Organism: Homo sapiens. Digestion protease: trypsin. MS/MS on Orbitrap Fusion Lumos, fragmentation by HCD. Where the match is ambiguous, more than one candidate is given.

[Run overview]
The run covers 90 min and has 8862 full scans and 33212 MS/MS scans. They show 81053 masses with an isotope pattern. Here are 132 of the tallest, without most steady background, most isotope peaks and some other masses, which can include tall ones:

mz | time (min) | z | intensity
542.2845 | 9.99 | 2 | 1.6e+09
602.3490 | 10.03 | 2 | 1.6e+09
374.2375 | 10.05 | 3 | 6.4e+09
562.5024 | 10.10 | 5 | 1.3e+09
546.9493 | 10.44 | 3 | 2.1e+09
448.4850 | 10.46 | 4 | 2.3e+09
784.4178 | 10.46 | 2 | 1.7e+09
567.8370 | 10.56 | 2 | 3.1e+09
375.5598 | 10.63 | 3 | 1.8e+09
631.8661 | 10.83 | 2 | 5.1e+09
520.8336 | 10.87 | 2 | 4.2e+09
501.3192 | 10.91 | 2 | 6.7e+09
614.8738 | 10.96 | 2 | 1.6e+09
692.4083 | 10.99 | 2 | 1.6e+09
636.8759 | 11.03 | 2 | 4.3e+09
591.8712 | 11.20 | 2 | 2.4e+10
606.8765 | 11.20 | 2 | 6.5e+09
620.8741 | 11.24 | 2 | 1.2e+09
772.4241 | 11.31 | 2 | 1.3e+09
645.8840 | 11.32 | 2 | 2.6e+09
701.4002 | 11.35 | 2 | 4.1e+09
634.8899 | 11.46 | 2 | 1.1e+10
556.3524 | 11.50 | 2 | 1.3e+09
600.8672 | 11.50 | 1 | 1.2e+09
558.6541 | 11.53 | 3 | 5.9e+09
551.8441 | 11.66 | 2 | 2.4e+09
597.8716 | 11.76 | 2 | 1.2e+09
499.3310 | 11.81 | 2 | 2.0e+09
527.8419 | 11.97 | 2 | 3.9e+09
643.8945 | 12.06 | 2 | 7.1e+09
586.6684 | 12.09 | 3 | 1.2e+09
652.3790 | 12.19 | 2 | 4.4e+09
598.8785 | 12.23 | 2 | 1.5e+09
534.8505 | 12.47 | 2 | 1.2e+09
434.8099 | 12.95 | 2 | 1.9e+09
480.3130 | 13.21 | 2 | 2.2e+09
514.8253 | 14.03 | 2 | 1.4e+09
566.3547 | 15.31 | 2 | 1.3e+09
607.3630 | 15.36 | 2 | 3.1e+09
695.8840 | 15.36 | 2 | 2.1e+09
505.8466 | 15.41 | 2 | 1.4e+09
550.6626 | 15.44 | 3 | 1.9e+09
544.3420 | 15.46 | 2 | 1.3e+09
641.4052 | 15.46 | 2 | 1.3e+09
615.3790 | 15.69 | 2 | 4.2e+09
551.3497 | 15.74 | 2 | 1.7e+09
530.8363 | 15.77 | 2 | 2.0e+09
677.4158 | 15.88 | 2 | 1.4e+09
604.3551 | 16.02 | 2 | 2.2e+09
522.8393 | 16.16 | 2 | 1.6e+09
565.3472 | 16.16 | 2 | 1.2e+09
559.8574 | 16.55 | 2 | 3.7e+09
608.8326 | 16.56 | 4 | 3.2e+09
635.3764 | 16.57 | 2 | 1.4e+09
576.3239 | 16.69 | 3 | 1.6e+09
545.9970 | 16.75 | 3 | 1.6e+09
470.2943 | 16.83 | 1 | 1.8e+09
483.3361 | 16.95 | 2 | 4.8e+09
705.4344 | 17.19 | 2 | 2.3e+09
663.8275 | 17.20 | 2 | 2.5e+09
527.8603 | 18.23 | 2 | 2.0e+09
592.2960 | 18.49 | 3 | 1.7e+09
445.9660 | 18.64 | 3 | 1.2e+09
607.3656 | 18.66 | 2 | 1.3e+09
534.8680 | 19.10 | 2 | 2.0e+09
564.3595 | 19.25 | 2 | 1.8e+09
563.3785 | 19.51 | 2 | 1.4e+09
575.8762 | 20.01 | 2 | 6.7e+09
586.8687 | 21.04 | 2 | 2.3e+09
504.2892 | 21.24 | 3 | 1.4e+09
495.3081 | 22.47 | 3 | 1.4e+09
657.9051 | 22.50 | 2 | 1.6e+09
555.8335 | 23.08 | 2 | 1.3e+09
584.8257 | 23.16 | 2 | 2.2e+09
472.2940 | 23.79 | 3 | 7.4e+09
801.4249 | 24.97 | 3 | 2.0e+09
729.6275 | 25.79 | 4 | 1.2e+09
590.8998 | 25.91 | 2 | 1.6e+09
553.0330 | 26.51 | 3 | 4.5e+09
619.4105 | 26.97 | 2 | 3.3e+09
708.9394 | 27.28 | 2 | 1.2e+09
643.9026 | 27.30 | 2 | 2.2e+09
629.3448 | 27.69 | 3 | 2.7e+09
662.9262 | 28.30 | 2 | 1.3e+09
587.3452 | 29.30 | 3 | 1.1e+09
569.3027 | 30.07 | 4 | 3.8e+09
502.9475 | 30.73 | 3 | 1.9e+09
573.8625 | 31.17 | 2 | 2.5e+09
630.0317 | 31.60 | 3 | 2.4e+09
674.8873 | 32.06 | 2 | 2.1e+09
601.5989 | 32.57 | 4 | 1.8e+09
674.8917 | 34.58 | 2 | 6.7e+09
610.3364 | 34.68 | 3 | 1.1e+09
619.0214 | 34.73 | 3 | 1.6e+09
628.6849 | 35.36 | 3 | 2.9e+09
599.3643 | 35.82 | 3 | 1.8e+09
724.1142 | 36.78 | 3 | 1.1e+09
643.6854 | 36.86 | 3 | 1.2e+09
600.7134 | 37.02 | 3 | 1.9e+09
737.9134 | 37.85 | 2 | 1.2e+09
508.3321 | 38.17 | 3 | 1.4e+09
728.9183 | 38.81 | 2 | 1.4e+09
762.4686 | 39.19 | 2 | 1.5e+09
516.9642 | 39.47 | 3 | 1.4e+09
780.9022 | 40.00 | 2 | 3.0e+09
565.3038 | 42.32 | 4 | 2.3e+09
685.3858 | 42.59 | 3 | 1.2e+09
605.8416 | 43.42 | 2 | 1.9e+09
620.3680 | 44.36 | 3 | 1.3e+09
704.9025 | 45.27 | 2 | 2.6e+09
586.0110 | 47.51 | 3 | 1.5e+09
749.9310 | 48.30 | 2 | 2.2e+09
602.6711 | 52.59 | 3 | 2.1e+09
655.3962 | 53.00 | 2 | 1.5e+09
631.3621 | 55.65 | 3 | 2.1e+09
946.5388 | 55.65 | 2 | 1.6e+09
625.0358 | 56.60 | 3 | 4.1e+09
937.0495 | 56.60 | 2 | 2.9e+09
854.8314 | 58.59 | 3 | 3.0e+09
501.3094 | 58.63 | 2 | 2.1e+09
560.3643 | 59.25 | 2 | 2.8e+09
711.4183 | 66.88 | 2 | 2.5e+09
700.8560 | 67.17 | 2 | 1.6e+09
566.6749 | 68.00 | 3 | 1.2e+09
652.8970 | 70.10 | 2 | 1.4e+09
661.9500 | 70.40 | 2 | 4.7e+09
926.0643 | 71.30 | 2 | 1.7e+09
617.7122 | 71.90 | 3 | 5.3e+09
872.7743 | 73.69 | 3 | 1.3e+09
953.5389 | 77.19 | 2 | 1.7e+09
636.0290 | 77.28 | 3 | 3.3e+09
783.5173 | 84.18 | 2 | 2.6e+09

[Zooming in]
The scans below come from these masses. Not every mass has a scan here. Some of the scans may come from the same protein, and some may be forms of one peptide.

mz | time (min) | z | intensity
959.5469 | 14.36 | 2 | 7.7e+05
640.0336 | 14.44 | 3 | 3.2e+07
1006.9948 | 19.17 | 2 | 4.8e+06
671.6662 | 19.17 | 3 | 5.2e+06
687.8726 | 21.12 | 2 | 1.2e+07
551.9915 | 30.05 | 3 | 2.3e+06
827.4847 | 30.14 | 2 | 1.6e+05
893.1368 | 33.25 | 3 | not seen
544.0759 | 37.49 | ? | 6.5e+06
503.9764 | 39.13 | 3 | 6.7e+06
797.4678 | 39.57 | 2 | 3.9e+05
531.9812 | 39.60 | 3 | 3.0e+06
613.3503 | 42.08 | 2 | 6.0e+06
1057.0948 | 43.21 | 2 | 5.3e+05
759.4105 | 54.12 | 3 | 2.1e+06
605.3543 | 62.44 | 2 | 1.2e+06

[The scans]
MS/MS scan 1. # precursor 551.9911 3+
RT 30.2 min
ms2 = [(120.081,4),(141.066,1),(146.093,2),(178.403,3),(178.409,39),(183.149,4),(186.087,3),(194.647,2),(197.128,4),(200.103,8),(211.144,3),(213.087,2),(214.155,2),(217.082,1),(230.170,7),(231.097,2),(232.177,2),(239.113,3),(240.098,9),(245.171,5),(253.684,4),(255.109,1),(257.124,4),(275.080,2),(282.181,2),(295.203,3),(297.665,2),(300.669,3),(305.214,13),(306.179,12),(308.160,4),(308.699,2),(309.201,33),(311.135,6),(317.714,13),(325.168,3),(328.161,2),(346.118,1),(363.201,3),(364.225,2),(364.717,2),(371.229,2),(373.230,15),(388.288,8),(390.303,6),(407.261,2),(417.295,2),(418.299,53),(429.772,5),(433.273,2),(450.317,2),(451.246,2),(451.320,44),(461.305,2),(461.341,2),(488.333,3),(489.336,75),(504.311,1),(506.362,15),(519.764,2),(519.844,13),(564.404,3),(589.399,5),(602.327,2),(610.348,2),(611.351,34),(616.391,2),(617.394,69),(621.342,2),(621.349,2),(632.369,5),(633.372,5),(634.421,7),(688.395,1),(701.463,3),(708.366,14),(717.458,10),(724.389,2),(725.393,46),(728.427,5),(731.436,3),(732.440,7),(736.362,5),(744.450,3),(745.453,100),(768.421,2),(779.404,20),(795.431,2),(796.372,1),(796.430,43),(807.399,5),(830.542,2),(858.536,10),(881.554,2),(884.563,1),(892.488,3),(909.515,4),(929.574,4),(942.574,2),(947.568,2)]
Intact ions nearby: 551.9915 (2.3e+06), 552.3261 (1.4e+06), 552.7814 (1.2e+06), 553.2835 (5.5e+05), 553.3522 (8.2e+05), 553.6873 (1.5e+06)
Annotation:
mz,ion
451.32,y1 +K[TMTpro]
611.35,y2 +C[Carbamidomethyl]
306.18,y2^2+
725.39,y3 +N
363.20,y3^2+
796.43,y4 +A
909.52,y5 +I
418.30,b1 +[TMTpro]-L
489.34,b2 +A
617.39,b3 +Q
745.45,b4 +Q
858.54,b5 +I
929.57,b6 +A
297.67,y2-NH3^2+
708.37,y3-NH3
779.40,y4-NH3
892.49,y5-NH3
728.43,b4-NH3
390.30,a1
461.34,a2
589.40,a3
717.46,a4
830.54,a5
186.09,int AN
200.10,int AQ
257.12,int QQ
275.08,int NC[Carbamidomethyl]
328.16,int AQQ
346.12,int ANC[Carbamidomethyl]
305.21,whole tag
Call: [TMTpro]-LAQQIANC[Carbamidomethyl]K[TMTpro] - confident, 99%
Protein: E3 ubiquitin-protein ligase Midline-1 (MID1, O15344)

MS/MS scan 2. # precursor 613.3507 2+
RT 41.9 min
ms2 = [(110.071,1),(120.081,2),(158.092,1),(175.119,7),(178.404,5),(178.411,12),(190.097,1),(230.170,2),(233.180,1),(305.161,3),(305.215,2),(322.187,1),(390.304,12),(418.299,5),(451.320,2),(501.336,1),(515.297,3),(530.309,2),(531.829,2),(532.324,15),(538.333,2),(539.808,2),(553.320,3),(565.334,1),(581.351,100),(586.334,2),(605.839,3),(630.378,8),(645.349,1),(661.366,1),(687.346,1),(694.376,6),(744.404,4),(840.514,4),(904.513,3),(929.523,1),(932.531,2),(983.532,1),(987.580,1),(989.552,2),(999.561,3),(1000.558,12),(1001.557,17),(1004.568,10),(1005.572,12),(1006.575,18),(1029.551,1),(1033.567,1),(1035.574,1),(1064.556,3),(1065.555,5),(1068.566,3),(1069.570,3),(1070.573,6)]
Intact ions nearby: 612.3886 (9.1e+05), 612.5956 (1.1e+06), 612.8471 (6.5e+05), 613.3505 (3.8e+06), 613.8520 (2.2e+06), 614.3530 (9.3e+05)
Annotation:
mz,ion
175.12,y1 +R
322.19,y2 +F
532.32,y4 +PL
661.37,y5 +E
418.30,b1 +[TMTpro]-I
565.33,b2 +M[Oxidation]
694.38,b3 +E
904.51,b5 +PL
158.09,y1-NH3
305.16,y2-NH3
515.30,y4-NH3
744.40,y6-CH4SO
501.34,b2-CH4SO
630.38,b3-CH4SO
840.51,b5-CH4SO
987.58,b6-CH4SO
1033.57,b6-H2O
390.30,a1
581.35,prec-CH4SO^2+
120.08,immonium F
305.22,whole tag
Call: [TMTpro]-IM[Oxidation]EPLFR - confident, 98%
Protein: Isoform 4 of Serine/threonine-protein phosphatase 2A 56 kDa regulatory subunit gamma isoform (PPP2R5C, Q13362-4) (or a close relative)

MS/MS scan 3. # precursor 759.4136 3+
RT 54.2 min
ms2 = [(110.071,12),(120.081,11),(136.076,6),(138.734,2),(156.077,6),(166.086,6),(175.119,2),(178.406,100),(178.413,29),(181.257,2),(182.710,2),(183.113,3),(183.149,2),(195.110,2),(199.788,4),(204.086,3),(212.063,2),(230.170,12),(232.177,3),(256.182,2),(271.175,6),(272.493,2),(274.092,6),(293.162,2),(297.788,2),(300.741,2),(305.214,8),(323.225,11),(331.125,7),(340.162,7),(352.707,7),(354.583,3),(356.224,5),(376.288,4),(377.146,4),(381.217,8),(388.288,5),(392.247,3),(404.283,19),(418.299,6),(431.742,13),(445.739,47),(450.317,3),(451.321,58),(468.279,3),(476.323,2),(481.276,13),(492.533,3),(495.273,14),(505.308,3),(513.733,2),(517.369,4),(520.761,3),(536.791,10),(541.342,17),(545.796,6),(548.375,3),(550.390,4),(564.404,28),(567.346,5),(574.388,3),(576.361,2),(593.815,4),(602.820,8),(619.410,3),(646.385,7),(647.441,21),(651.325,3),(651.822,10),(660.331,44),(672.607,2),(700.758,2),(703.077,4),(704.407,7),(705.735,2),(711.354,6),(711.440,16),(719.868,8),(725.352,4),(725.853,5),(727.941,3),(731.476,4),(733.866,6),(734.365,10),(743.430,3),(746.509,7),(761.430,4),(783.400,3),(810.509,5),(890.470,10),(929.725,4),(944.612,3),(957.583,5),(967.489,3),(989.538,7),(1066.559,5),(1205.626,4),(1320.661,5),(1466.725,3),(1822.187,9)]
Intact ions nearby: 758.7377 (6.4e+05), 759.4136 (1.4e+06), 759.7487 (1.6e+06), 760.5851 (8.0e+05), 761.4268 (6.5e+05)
Annotation:
mz,ion
451.32,y1 +K[TMTpro]
564.40,y2 +L
711.44,y3 +M[Oxidation]
356.22,y3^2+
810.51,y4 +V
957.58,y5 +F
404.28,b1 +[TMTpro]-V
541.34,b2 +H
271.18,b2^2+
704.41,b3 +Y
352.71,b3^2+
761.43,b4 +G
381.22,b4^2+
890.47,b5 +E
445.74,b5^2+
989.54,b6 +V
495.27,b6^2+
545.80,b7^2+ +T
602.82,b8^2+ +N
660.33,b9^2+ +D
1466.73,b10 +F
733.87,b10^2+
783.40,b11^2+ +V
647.44,y3-CH4SO
746.51,y4-CH4SO
536.79,b7-H2O^2+
593.82,b8-H2O^2+
651.33,b9-H2O^2+
651.82,b9-NH3^2+
725.35,b10-NH3^2+
376.29,a1
331.13,int TND
377.15,int NDF
110.07,immonium H
120.08,immonium F
136.08,immonium Y
305.21,whole tag
725.85,b10-NH3^2+ isotope
734.37,b10^2+ isotope
Call: [TMTpro]-VHYGEVTNDFVM[Oxidation]LK[TMTpro] - confident, 99%
Protein: Large ribosomal subunit protein uL3 (RPL3, P39023)

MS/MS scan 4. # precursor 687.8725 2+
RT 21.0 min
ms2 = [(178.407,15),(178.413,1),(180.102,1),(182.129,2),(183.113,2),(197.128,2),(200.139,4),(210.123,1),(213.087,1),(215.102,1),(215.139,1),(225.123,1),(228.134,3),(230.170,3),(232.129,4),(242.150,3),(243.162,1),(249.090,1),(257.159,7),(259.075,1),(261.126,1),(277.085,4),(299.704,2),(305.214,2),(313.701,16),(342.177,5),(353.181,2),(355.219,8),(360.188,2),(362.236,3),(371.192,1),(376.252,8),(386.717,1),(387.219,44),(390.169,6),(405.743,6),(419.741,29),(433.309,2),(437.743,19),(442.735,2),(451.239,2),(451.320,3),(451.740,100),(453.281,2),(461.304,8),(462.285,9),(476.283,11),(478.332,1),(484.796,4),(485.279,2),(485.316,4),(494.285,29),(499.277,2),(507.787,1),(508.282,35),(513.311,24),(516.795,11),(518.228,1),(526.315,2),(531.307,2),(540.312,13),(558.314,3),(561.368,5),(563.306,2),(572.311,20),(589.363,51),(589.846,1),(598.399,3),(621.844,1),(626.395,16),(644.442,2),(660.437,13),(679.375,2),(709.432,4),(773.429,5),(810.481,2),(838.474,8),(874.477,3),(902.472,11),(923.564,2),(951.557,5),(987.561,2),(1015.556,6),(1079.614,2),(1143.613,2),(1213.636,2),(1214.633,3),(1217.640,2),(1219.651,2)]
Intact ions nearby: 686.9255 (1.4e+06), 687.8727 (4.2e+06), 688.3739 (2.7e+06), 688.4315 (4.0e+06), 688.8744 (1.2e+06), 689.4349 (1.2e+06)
Annotation:
mz,ion
232.13,y2 +VN
360.19,y3 +Q
376.25,b1 +[TMTpro]-A
513.31,b2 +H
626.40,b3 +L
773.43,b4 +M[Oxidation]
387.22,b4^2+
902.47,b5 +E
451.74,b5^2+
1015.56,b6 +I
508.28,b6^2+
1143.61,b7 +Q
572.31,b7^2+
621.84,b8^2+ +V
215.10,y2-NH3
342.18,y3-H2O
709.43,b4-CH4SO
838.47,b5-CH4SO
442.74,b5-H2O^2+
951.56,b6-CH4SO
499.28,b6-H2O^2+
1079.61,b7-CH4SO
563.31,b7-H2O^2+
485.32,a2
598.40,a3
874.48,a5
987.56,a6
200.14,int QV-CO
228.13,int QV
242.15,int IQ
249.09,int M[Oxidation]E-CO
259.08,int M[Oxidation]E-H2O
261.13,int LM[Oxidation]
277.09,int M[Oxidation]E
353.18,int EIQ-H2O
371.19,int EIQ
390.17,int LM[Oxidation]E
518.23,int M[Oxidation]EIQ
305.21,whole tag
Call: [TMTpro]-AHLM[Oxidation]EIQVN - confident, 99%
Protein: Large ribosomal subunit protein uL3 (RPL3, P39023)

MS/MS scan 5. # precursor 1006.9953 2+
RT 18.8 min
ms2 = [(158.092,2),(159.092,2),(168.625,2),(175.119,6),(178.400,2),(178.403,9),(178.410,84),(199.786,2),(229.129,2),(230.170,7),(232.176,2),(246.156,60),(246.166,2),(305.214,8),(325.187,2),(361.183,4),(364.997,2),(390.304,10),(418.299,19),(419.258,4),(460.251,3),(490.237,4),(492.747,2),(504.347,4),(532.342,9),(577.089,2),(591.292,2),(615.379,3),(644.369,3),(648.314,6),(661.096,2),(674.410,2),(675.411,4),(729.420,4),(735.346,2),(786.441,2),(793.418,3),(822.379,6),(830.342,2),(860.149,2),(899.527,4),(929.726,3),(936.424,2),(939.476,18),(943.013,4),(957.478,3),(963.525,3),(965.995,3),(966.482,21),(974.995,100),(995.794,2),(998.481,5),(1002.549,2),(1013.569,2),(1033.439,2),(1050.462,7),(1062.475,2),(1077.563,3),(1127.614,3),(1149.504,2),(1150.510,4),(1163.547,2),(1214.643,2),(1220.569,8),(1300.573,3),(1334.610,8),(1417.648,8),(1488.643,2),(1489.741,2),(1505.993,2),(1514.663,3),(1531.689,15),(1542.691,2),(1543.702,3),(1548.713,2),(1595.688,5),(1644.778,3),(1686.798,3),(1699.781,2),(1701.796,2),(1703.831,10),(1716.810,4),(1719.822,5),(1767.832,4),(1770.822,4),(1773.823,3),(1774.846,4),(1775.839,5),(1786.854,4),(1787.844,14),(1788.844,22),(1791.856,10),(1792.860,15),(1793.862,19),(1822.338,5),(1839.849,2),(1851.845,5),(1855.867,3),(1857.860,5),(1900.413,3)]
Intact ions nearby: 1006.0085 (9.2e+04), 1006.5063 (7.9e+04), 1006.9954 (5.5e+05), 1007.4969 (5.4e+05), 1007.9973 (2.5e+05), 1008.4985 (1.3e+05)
Annotation:
mz,ion
175.12,y1 +R
246.16,y2 +A
361.18,y3 +D
460.25,y4 +V
591.29,y5 +M
648.31,y6 +G
735.35,y7 +S
822.38,y8 +S
936.42,y9 +N
1050.46,y10 +N
1163.55,y11 +I
1220.57,y12 +G
1334.61,y13 +N
1595.69,y15 +NM[Oxidation]
418.30,b1 +[TMTpro]-I
532.34,b2 +N
793.42,b4 +M[Oxidation]N
963.53,b6 +GI
1077.56,b7 +N
1767.83,b14
158.09,y1-NH3
229.13,y2-NH3
1033.44,y10-NH3
1417.65,y14-CH4SO
1531.69,y15-CH4SO
615.38,b3-CH4SO
729.42,b4-CH4SO
786.44,b5-CH4SO
899.53,b6-CH4SO
1013.57,b7-CH4SO
1127.61,b8-CH4SO
1214.64,b9-CH4SO
1489.74,b12-CH4SO
1703.83,b14-CH4SO
390.30,a1
504.35,a2
975.00,prec-CH4SO^2+
998.48,prec-NH3^2+
305.21,whole tag
Call: [TMTpro]-INM[Oxidation]NGINNSSGMVDAR - confident, 99%
Protein: Ubiquitin-conjugating enzyme E2 variant 2 (UBE2V2, Q15819)
Probably mixed in: [TMTpro]-NPQVASTWNEVNSHSNAQC[Carbamidomethyl]VSNNR/3 at m/z 1006.48, with y4 490.24, b3 644.37, b7 1002.55, y9 1062.48, y10 1149.50

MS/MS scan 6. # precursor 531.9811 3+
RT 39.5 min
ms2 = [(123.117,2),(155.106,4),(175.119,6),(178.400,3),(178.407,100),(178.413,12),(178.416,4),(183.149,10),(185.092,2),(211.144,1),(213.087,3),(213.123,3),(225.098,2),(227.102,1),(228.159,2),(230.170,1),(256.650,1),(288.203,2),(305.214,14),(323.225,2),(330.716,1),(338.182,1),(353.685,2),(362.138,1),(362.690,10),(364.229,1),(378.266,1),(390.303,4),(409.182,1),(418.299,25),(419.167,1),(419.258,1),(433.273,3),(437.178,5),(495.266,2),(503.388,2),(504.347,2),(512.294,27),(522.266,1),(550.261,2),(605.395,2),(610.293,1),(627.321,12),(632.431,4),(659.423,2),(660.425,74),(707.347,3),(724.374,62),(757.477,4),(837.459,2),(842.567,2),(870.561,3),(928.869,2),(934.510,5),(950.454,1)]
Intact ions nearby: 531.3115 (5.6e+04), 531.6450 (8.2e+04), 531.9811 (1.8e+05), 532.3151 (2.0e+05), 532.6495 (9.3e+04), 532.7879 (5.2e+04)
Annotation:
mz,ion
175.12,y1 +R
288.20,y2 +I
512.29,y4 +SH
256.65,y4^2+
627.32,y5 +D
724.37,y6 +P
362.69,y6^2+
837.46,y7 +I
934.51,y8 +P
418.30,b1 +[TMTpro]-L
660.43,b3 +IE
757.48,b4 +P
870.56,b5 +I
495.27,y4-NH3
610.29,y5-NH3
707.35,y6-NH3
353.69,y6-H2O^2+
390.30,a1
503.39,a2
632.43,a3
842.57,a5
183.15,int PI-CO
185.09,int PD-CO
211.14,int PI
213.09,int PD
225.10,int SH
227.10,int EP
338.18,int SHI
437.18,int PDSH
550.26,int PDSHI
305.21,whole tag
Call: [TMTpro]-LIEPIPDSHIR - confident, 99%
Protein: E3 ubiquitin-protein ligase Midline-1 (MID1, O15344)

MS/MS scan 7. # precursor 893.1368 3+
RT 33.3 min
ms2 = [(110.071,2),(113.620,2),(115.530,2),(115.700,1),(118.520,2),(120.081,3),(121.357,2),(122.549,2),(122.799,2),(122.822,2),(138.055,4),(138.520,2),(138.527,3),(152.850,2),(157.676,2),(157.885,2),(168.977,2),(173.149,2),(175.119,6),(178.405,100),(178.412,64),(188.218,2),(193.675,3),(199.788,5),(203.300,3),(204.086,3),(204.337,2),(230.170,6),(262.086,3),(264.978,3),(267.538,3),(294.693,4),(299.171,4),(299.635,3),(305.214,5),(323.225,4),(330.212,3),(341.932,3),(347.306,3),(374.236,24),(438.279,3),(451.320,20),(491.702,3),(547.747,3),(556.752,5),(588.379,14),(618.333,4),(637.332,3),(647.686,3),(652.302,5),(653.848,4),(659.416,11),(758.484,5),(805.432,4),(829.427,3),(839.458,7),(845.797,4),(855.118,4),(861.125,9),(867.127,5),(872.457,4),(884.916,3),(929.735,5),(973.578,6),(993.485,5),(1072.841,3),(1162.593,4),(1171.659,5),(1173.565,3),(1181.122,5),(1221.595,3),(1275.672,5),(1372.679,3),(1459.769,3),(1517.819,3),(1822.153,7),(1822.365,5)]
Annotation: no assignments
Call: no confident match

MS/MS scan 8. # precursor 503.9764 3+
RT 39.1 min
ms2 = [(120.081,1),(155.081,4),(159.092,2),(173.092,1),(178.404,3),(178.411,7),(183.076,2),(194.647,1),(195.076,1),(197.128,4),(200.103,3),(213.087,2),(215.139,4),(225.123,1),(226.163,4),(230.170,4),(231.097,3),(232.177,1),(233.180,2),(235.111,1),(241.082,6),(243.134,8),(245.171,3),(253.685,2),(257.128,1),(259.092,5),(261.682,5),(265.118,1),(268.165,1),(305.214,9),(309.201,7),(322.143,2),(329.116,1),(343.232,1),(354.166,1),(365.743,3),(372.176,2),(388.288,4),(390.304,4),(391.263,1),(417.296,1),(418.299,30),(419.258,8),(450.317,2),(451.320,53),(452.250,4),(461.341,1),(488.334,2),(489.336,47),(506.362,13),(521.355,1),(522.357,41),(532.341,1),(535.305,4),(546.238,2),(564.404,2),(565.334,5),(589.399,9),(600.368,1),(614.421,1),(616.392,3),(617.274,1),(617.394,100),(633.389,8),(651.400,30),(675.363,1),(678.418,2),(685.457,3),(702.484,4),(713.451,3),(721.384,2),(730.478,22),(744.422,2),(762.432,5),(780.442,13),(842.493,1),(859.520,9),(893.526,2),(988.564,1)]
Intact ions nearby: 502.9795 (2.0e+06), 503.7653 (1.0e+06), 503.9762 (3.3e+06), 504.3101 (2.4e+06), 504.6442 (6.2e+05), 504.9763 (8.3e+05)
Annotation:
mz,ion
451.32,y1 +K[TMTpro]
226.16,y1^2+
522.36,y2 +A
261.68,y2^2+
651.40,y3 +E
780.44,y4 +E
893.53,y5 +L
418.30,b1 +[TMTpro]-L
489.34,b2 +A
617.39,b3 +Q
730.48,b4 +L
859.52,b5 +E
988.56,b6 +E
633.39,y3-H2O
762.43,y4-H2O
600.37,b3-NH3
713.45,b4-NH3
842.49,b5-NH3
390.30,a1
461.34,a2
589.40,a3
702.48,a4
200.10,int AQ
215.14,int LE-CO
225.12,int LE-H2O
231.10,int EE-CO
241.08,int EE-H2O
243.13,int LE
259.09,int EE
354.17,int LEE-H2O
372.18,int LEE
305.21,whole tag
Call: [TMTpro]-LAQLEEAK[TMTpro] - confident, 99%
Protein: ATP synthase peripheral stalk subunit b, mitochondrial (ATP5PB, P24539)

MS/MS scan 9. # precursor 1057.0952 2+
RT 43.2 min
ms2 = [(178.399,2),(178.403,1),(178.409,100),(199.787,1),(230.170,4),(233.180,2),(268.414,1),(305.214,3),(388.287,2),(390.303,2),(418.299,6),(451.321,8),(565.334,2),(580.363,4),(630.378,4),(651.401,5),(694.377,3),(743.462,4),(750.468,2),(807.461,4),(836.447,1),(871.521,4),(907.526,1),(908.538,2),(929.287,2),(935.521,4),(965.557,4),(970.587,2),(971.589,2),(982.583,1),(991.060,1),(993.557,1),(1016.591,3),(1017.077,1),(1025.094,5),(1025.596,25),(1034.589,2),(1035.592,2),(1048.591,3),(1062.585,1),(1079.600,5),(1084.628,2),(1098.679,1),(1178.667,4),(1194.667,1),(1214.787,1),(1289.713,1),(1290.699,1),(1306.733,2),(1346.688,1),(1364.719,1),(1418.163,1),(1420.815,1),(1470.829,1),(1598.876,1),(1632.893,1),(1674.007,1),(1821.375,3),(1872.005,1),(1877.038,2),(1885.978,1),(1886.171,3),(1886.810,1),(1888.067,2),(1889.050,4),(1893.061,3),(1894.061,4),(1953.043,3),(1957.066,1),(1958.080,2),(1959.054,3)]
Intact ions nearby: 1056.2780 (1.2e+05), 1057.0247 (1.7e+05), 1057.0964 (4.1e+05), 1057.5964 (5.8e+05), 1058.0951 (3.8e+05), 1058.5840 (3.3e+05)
Annotation:
mz,ion
451.32,y1 +K[TMTpro]
580.36,y2 +E
651.40,y3 +A
750.47,y4 +V
908.54,y6 +GT
965.56,y7 +G
1079.60,y8 +N
1178.67,y9 +V
1306.73,y10 +Q
418.30,b1 +[TMTpro]-L
565.33,b2 +M[Oxidation]
694.38,b3 +E
807.46,b4 +I
935.52,b5 +Q
1034.59,b6 +V
1062.59,y8-NH3
1289.71,y10-NH3
630.38,b3-CH4SO
743.46,b4-CH4SO
871.52,b5-CH4SO
970.59,b6-CH4SO
1084.63,b7-CH4SO
1346.69,b10-NH3
1598.88,b13-CH4SO
390.30,a1
907.53,a5
1025.09,prec-CH4SO^2+
1048.59,prec-NH3^2+
305.21,whole tag
971.59,b6-CH4SO isotope
1035.59,b6 isotope
Call: [TMTpro]-LM[Oxidation]EIQVNGGTVAEK[TMTpro] - confident, 99%
Protein: Large ribosomal subunit protein uL3 (RPL3, P39023)

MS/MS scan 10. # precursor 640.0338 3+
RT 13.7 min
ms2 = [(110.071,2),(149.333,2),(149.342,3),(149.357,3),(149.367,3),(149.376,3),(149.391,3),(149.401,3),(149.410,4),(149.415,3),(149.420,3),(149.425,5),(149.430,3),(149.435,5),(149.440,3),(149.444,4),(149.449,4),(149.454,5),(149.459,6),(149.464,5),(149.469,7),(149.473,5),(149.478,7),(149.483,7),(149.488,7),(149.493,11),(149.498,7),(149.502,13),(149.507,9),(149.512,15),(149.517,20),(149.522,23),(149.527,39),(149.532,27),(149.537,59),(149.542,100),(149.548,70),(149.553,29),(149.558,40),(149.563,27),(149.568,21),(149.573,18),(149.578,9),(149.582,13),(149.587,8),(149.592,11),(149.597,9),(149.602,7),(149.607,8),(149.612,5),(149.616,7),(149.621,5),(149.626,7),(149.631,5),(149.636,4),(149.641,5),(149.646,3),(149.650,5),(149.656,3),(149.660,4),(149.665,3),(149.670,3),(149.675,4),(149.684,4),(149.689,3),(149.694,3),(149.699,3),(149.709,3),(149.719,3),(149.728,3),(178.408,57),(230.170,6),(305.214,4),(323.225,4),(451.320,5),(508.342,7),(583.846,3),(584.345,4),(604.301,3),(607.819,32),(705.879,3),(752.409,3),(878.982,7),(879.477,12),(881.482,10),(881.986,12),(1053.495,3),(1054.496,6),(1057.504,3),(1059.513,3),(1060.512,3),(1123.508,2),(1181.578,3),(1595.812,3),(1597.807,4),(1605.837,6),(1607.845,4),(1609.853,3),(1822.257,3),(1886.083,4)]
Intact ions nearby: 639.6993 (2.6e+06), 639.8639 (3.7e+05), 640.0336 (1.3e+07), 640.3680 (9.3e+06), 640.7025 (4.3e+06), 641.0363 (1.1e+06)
Annotation:
mz,ion
451.32,y1 +K[TMTpro]
508.34,y2 +G
752.41,y4 +ED
1181.58,y7 +WQD
583.85,b4^2+
705.88,b6^2+ +ED
305.21,whole tag
584.35,b4^2+ isotope
Call: [TMTpro]-K[TMTpro]WQDEDGK[TMTpro] - probable, 90%
Protein: Large ribosomal subunit protein uL3 (RPL3, P39023)

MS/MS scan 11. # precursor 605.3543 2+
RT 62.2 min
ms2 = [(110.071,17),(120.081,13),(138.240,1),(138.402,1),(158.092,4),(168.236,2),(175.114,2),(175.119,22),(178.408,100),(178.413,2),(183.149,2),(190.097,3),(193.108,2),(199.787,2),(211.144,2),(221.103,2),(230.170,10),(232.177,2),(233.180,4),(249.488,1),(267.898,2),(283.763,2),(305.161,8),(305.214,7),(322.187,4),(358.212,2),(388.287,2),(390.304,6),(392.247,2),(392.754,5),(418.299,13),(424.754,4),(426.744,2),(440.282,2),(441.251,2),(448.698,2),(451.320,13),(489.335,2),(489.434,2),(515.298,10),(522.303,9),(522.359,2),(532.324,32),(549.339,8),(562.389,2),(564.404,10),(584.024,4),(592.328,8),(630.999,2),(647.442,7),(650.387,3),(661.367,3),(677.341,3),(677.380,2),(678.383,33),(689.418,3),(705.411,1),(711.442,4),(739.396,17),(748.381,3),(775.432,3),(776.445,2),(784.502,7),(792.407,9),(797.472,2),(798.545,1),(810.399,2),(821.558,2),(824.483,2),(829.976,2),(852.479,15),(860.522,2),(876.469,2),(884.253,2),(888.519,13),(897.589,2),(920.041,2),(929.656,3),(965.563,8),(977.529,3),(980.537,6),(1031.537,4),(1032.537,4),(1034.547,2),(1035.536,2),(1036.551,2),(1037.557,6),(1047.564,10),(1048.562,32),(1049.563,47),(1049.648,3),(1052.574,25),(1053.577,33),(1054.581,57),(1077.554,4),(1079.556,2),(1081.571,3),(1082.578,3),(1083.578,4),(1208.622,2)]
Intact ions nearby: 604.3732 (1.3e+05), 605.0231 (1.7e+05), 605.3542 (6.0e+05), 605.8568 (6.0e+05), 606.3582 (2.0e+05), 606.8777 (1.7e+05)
Relative to scan 2, the neutral mass is about 15.99 Da lighter. Shared peaks include scan 2's b1, y1, y2, y4 and y5. Moved by the same mass: scan 2's b2 to 549.34, b3 to 678.38, b5 to 888.52.
Annotation:
mz,ion
175.12,y1 +R
322.19,y2 +F
532.32,y4 +PL
661.37,y5 +E
792.41,y6 +M
418.30,b1 +[TMTpro]-I
549.34,b2 +M
678.38,b3 +E
775.43,b4 +P
888.52,b5 +L
158.09,y1-NH3
305.16,y2-NH3
515.30,y4-NH3
390.30,a1
650.39,a3
860.52,a5
358.21,int PLF
120.08,immonium F
305.21,whole tag
Call: [TMTpro]-IMEPLFR - confident, 98%
Protein: Isoform 4 of Serine/threonine-protein phosphatase 2A 56 kDa regulatory subunit gamma isoform (PPP2R5C, Q13362-4) (or a close relative)

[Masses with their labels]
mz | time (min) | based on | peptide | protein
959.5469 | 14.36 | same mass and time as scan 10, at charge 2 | [TMTpro]-K[TMTpro]WQDEDGK[TMTpro] | RPL3
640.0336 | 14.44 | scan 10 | [TMTpro]-K[TMTpro]WQDEDGK[TMTpro] | RPL3
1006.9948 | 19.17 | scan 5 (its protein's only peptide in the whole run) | [TMTpro]-INM[Oxidation]NGINNSSGMVDAR | UBE2V2 (rests on one peptide)
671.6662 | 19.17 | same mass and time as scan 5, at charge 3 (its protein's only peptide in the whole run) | [TMTpro]-INM[Oxidation]NGINNSSGMVDAR | UBE2V2 (rests on one peptide)
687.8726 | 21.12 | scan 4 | [TMTpro]-AHLM[Oxidation]EIQVN | RPL3
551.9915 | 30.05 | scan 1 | [TMTpro]-LAQQIANC[Carbamidomethyl]K[TMTpro] | MID1
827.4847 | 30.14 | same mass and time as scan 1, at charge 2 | [TMTpro]-LAQQIANC[Carbamidomethyl]K[TMTpro] | MID1
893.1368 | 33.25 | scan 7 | unknown | -
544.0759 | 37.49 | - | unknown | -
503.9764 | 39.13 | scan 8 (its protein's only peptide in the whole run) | [TMTpro]-LAQLEEAK[TMTpro] | ATP5PB (rests on one peptide)
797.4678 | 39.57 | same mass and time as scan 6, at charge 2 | [TMTpro]-LIEPIPDSHIR | MID1
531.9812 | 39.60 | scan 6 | [TMTpro]-LIEPIPDSHIR | MID1
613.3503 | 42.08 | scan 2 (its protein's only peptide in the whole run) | [TMTpro]-IM[Oxidation]EPLFR | PPP2R5C (or a close relative) (rests on one peptide)
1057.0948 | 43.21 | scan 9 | [TMTpro]-LM[Oxidation]EIQVNGGTVAEK[TMTpro] | RPL3
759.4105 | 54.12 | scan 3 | [TMTpro]-VHYGEVTNDFVM[Oxidation]LK[TMTpro] | RPL3
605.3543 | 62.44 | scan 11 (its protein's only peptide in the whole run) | [TMTpro]-IMEPLFR | PPP2R5C (or a close relative) (rests on one peptide)

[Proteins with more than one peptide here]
- Scans 1 and 6: 2 peptides of E3 ubiquitin-protein ligase Midline-1 (MID1, O15344). These scans cover residues 161-171 and 295-303 of its 667 residues.
- Scans 3, 4, 9 and 10: 4 peptides of Large ribosomal subunit protein uL3 (RPL3, P39023). These scans cover residues 136-143, 178-193 and 321-334 of its 403 residues.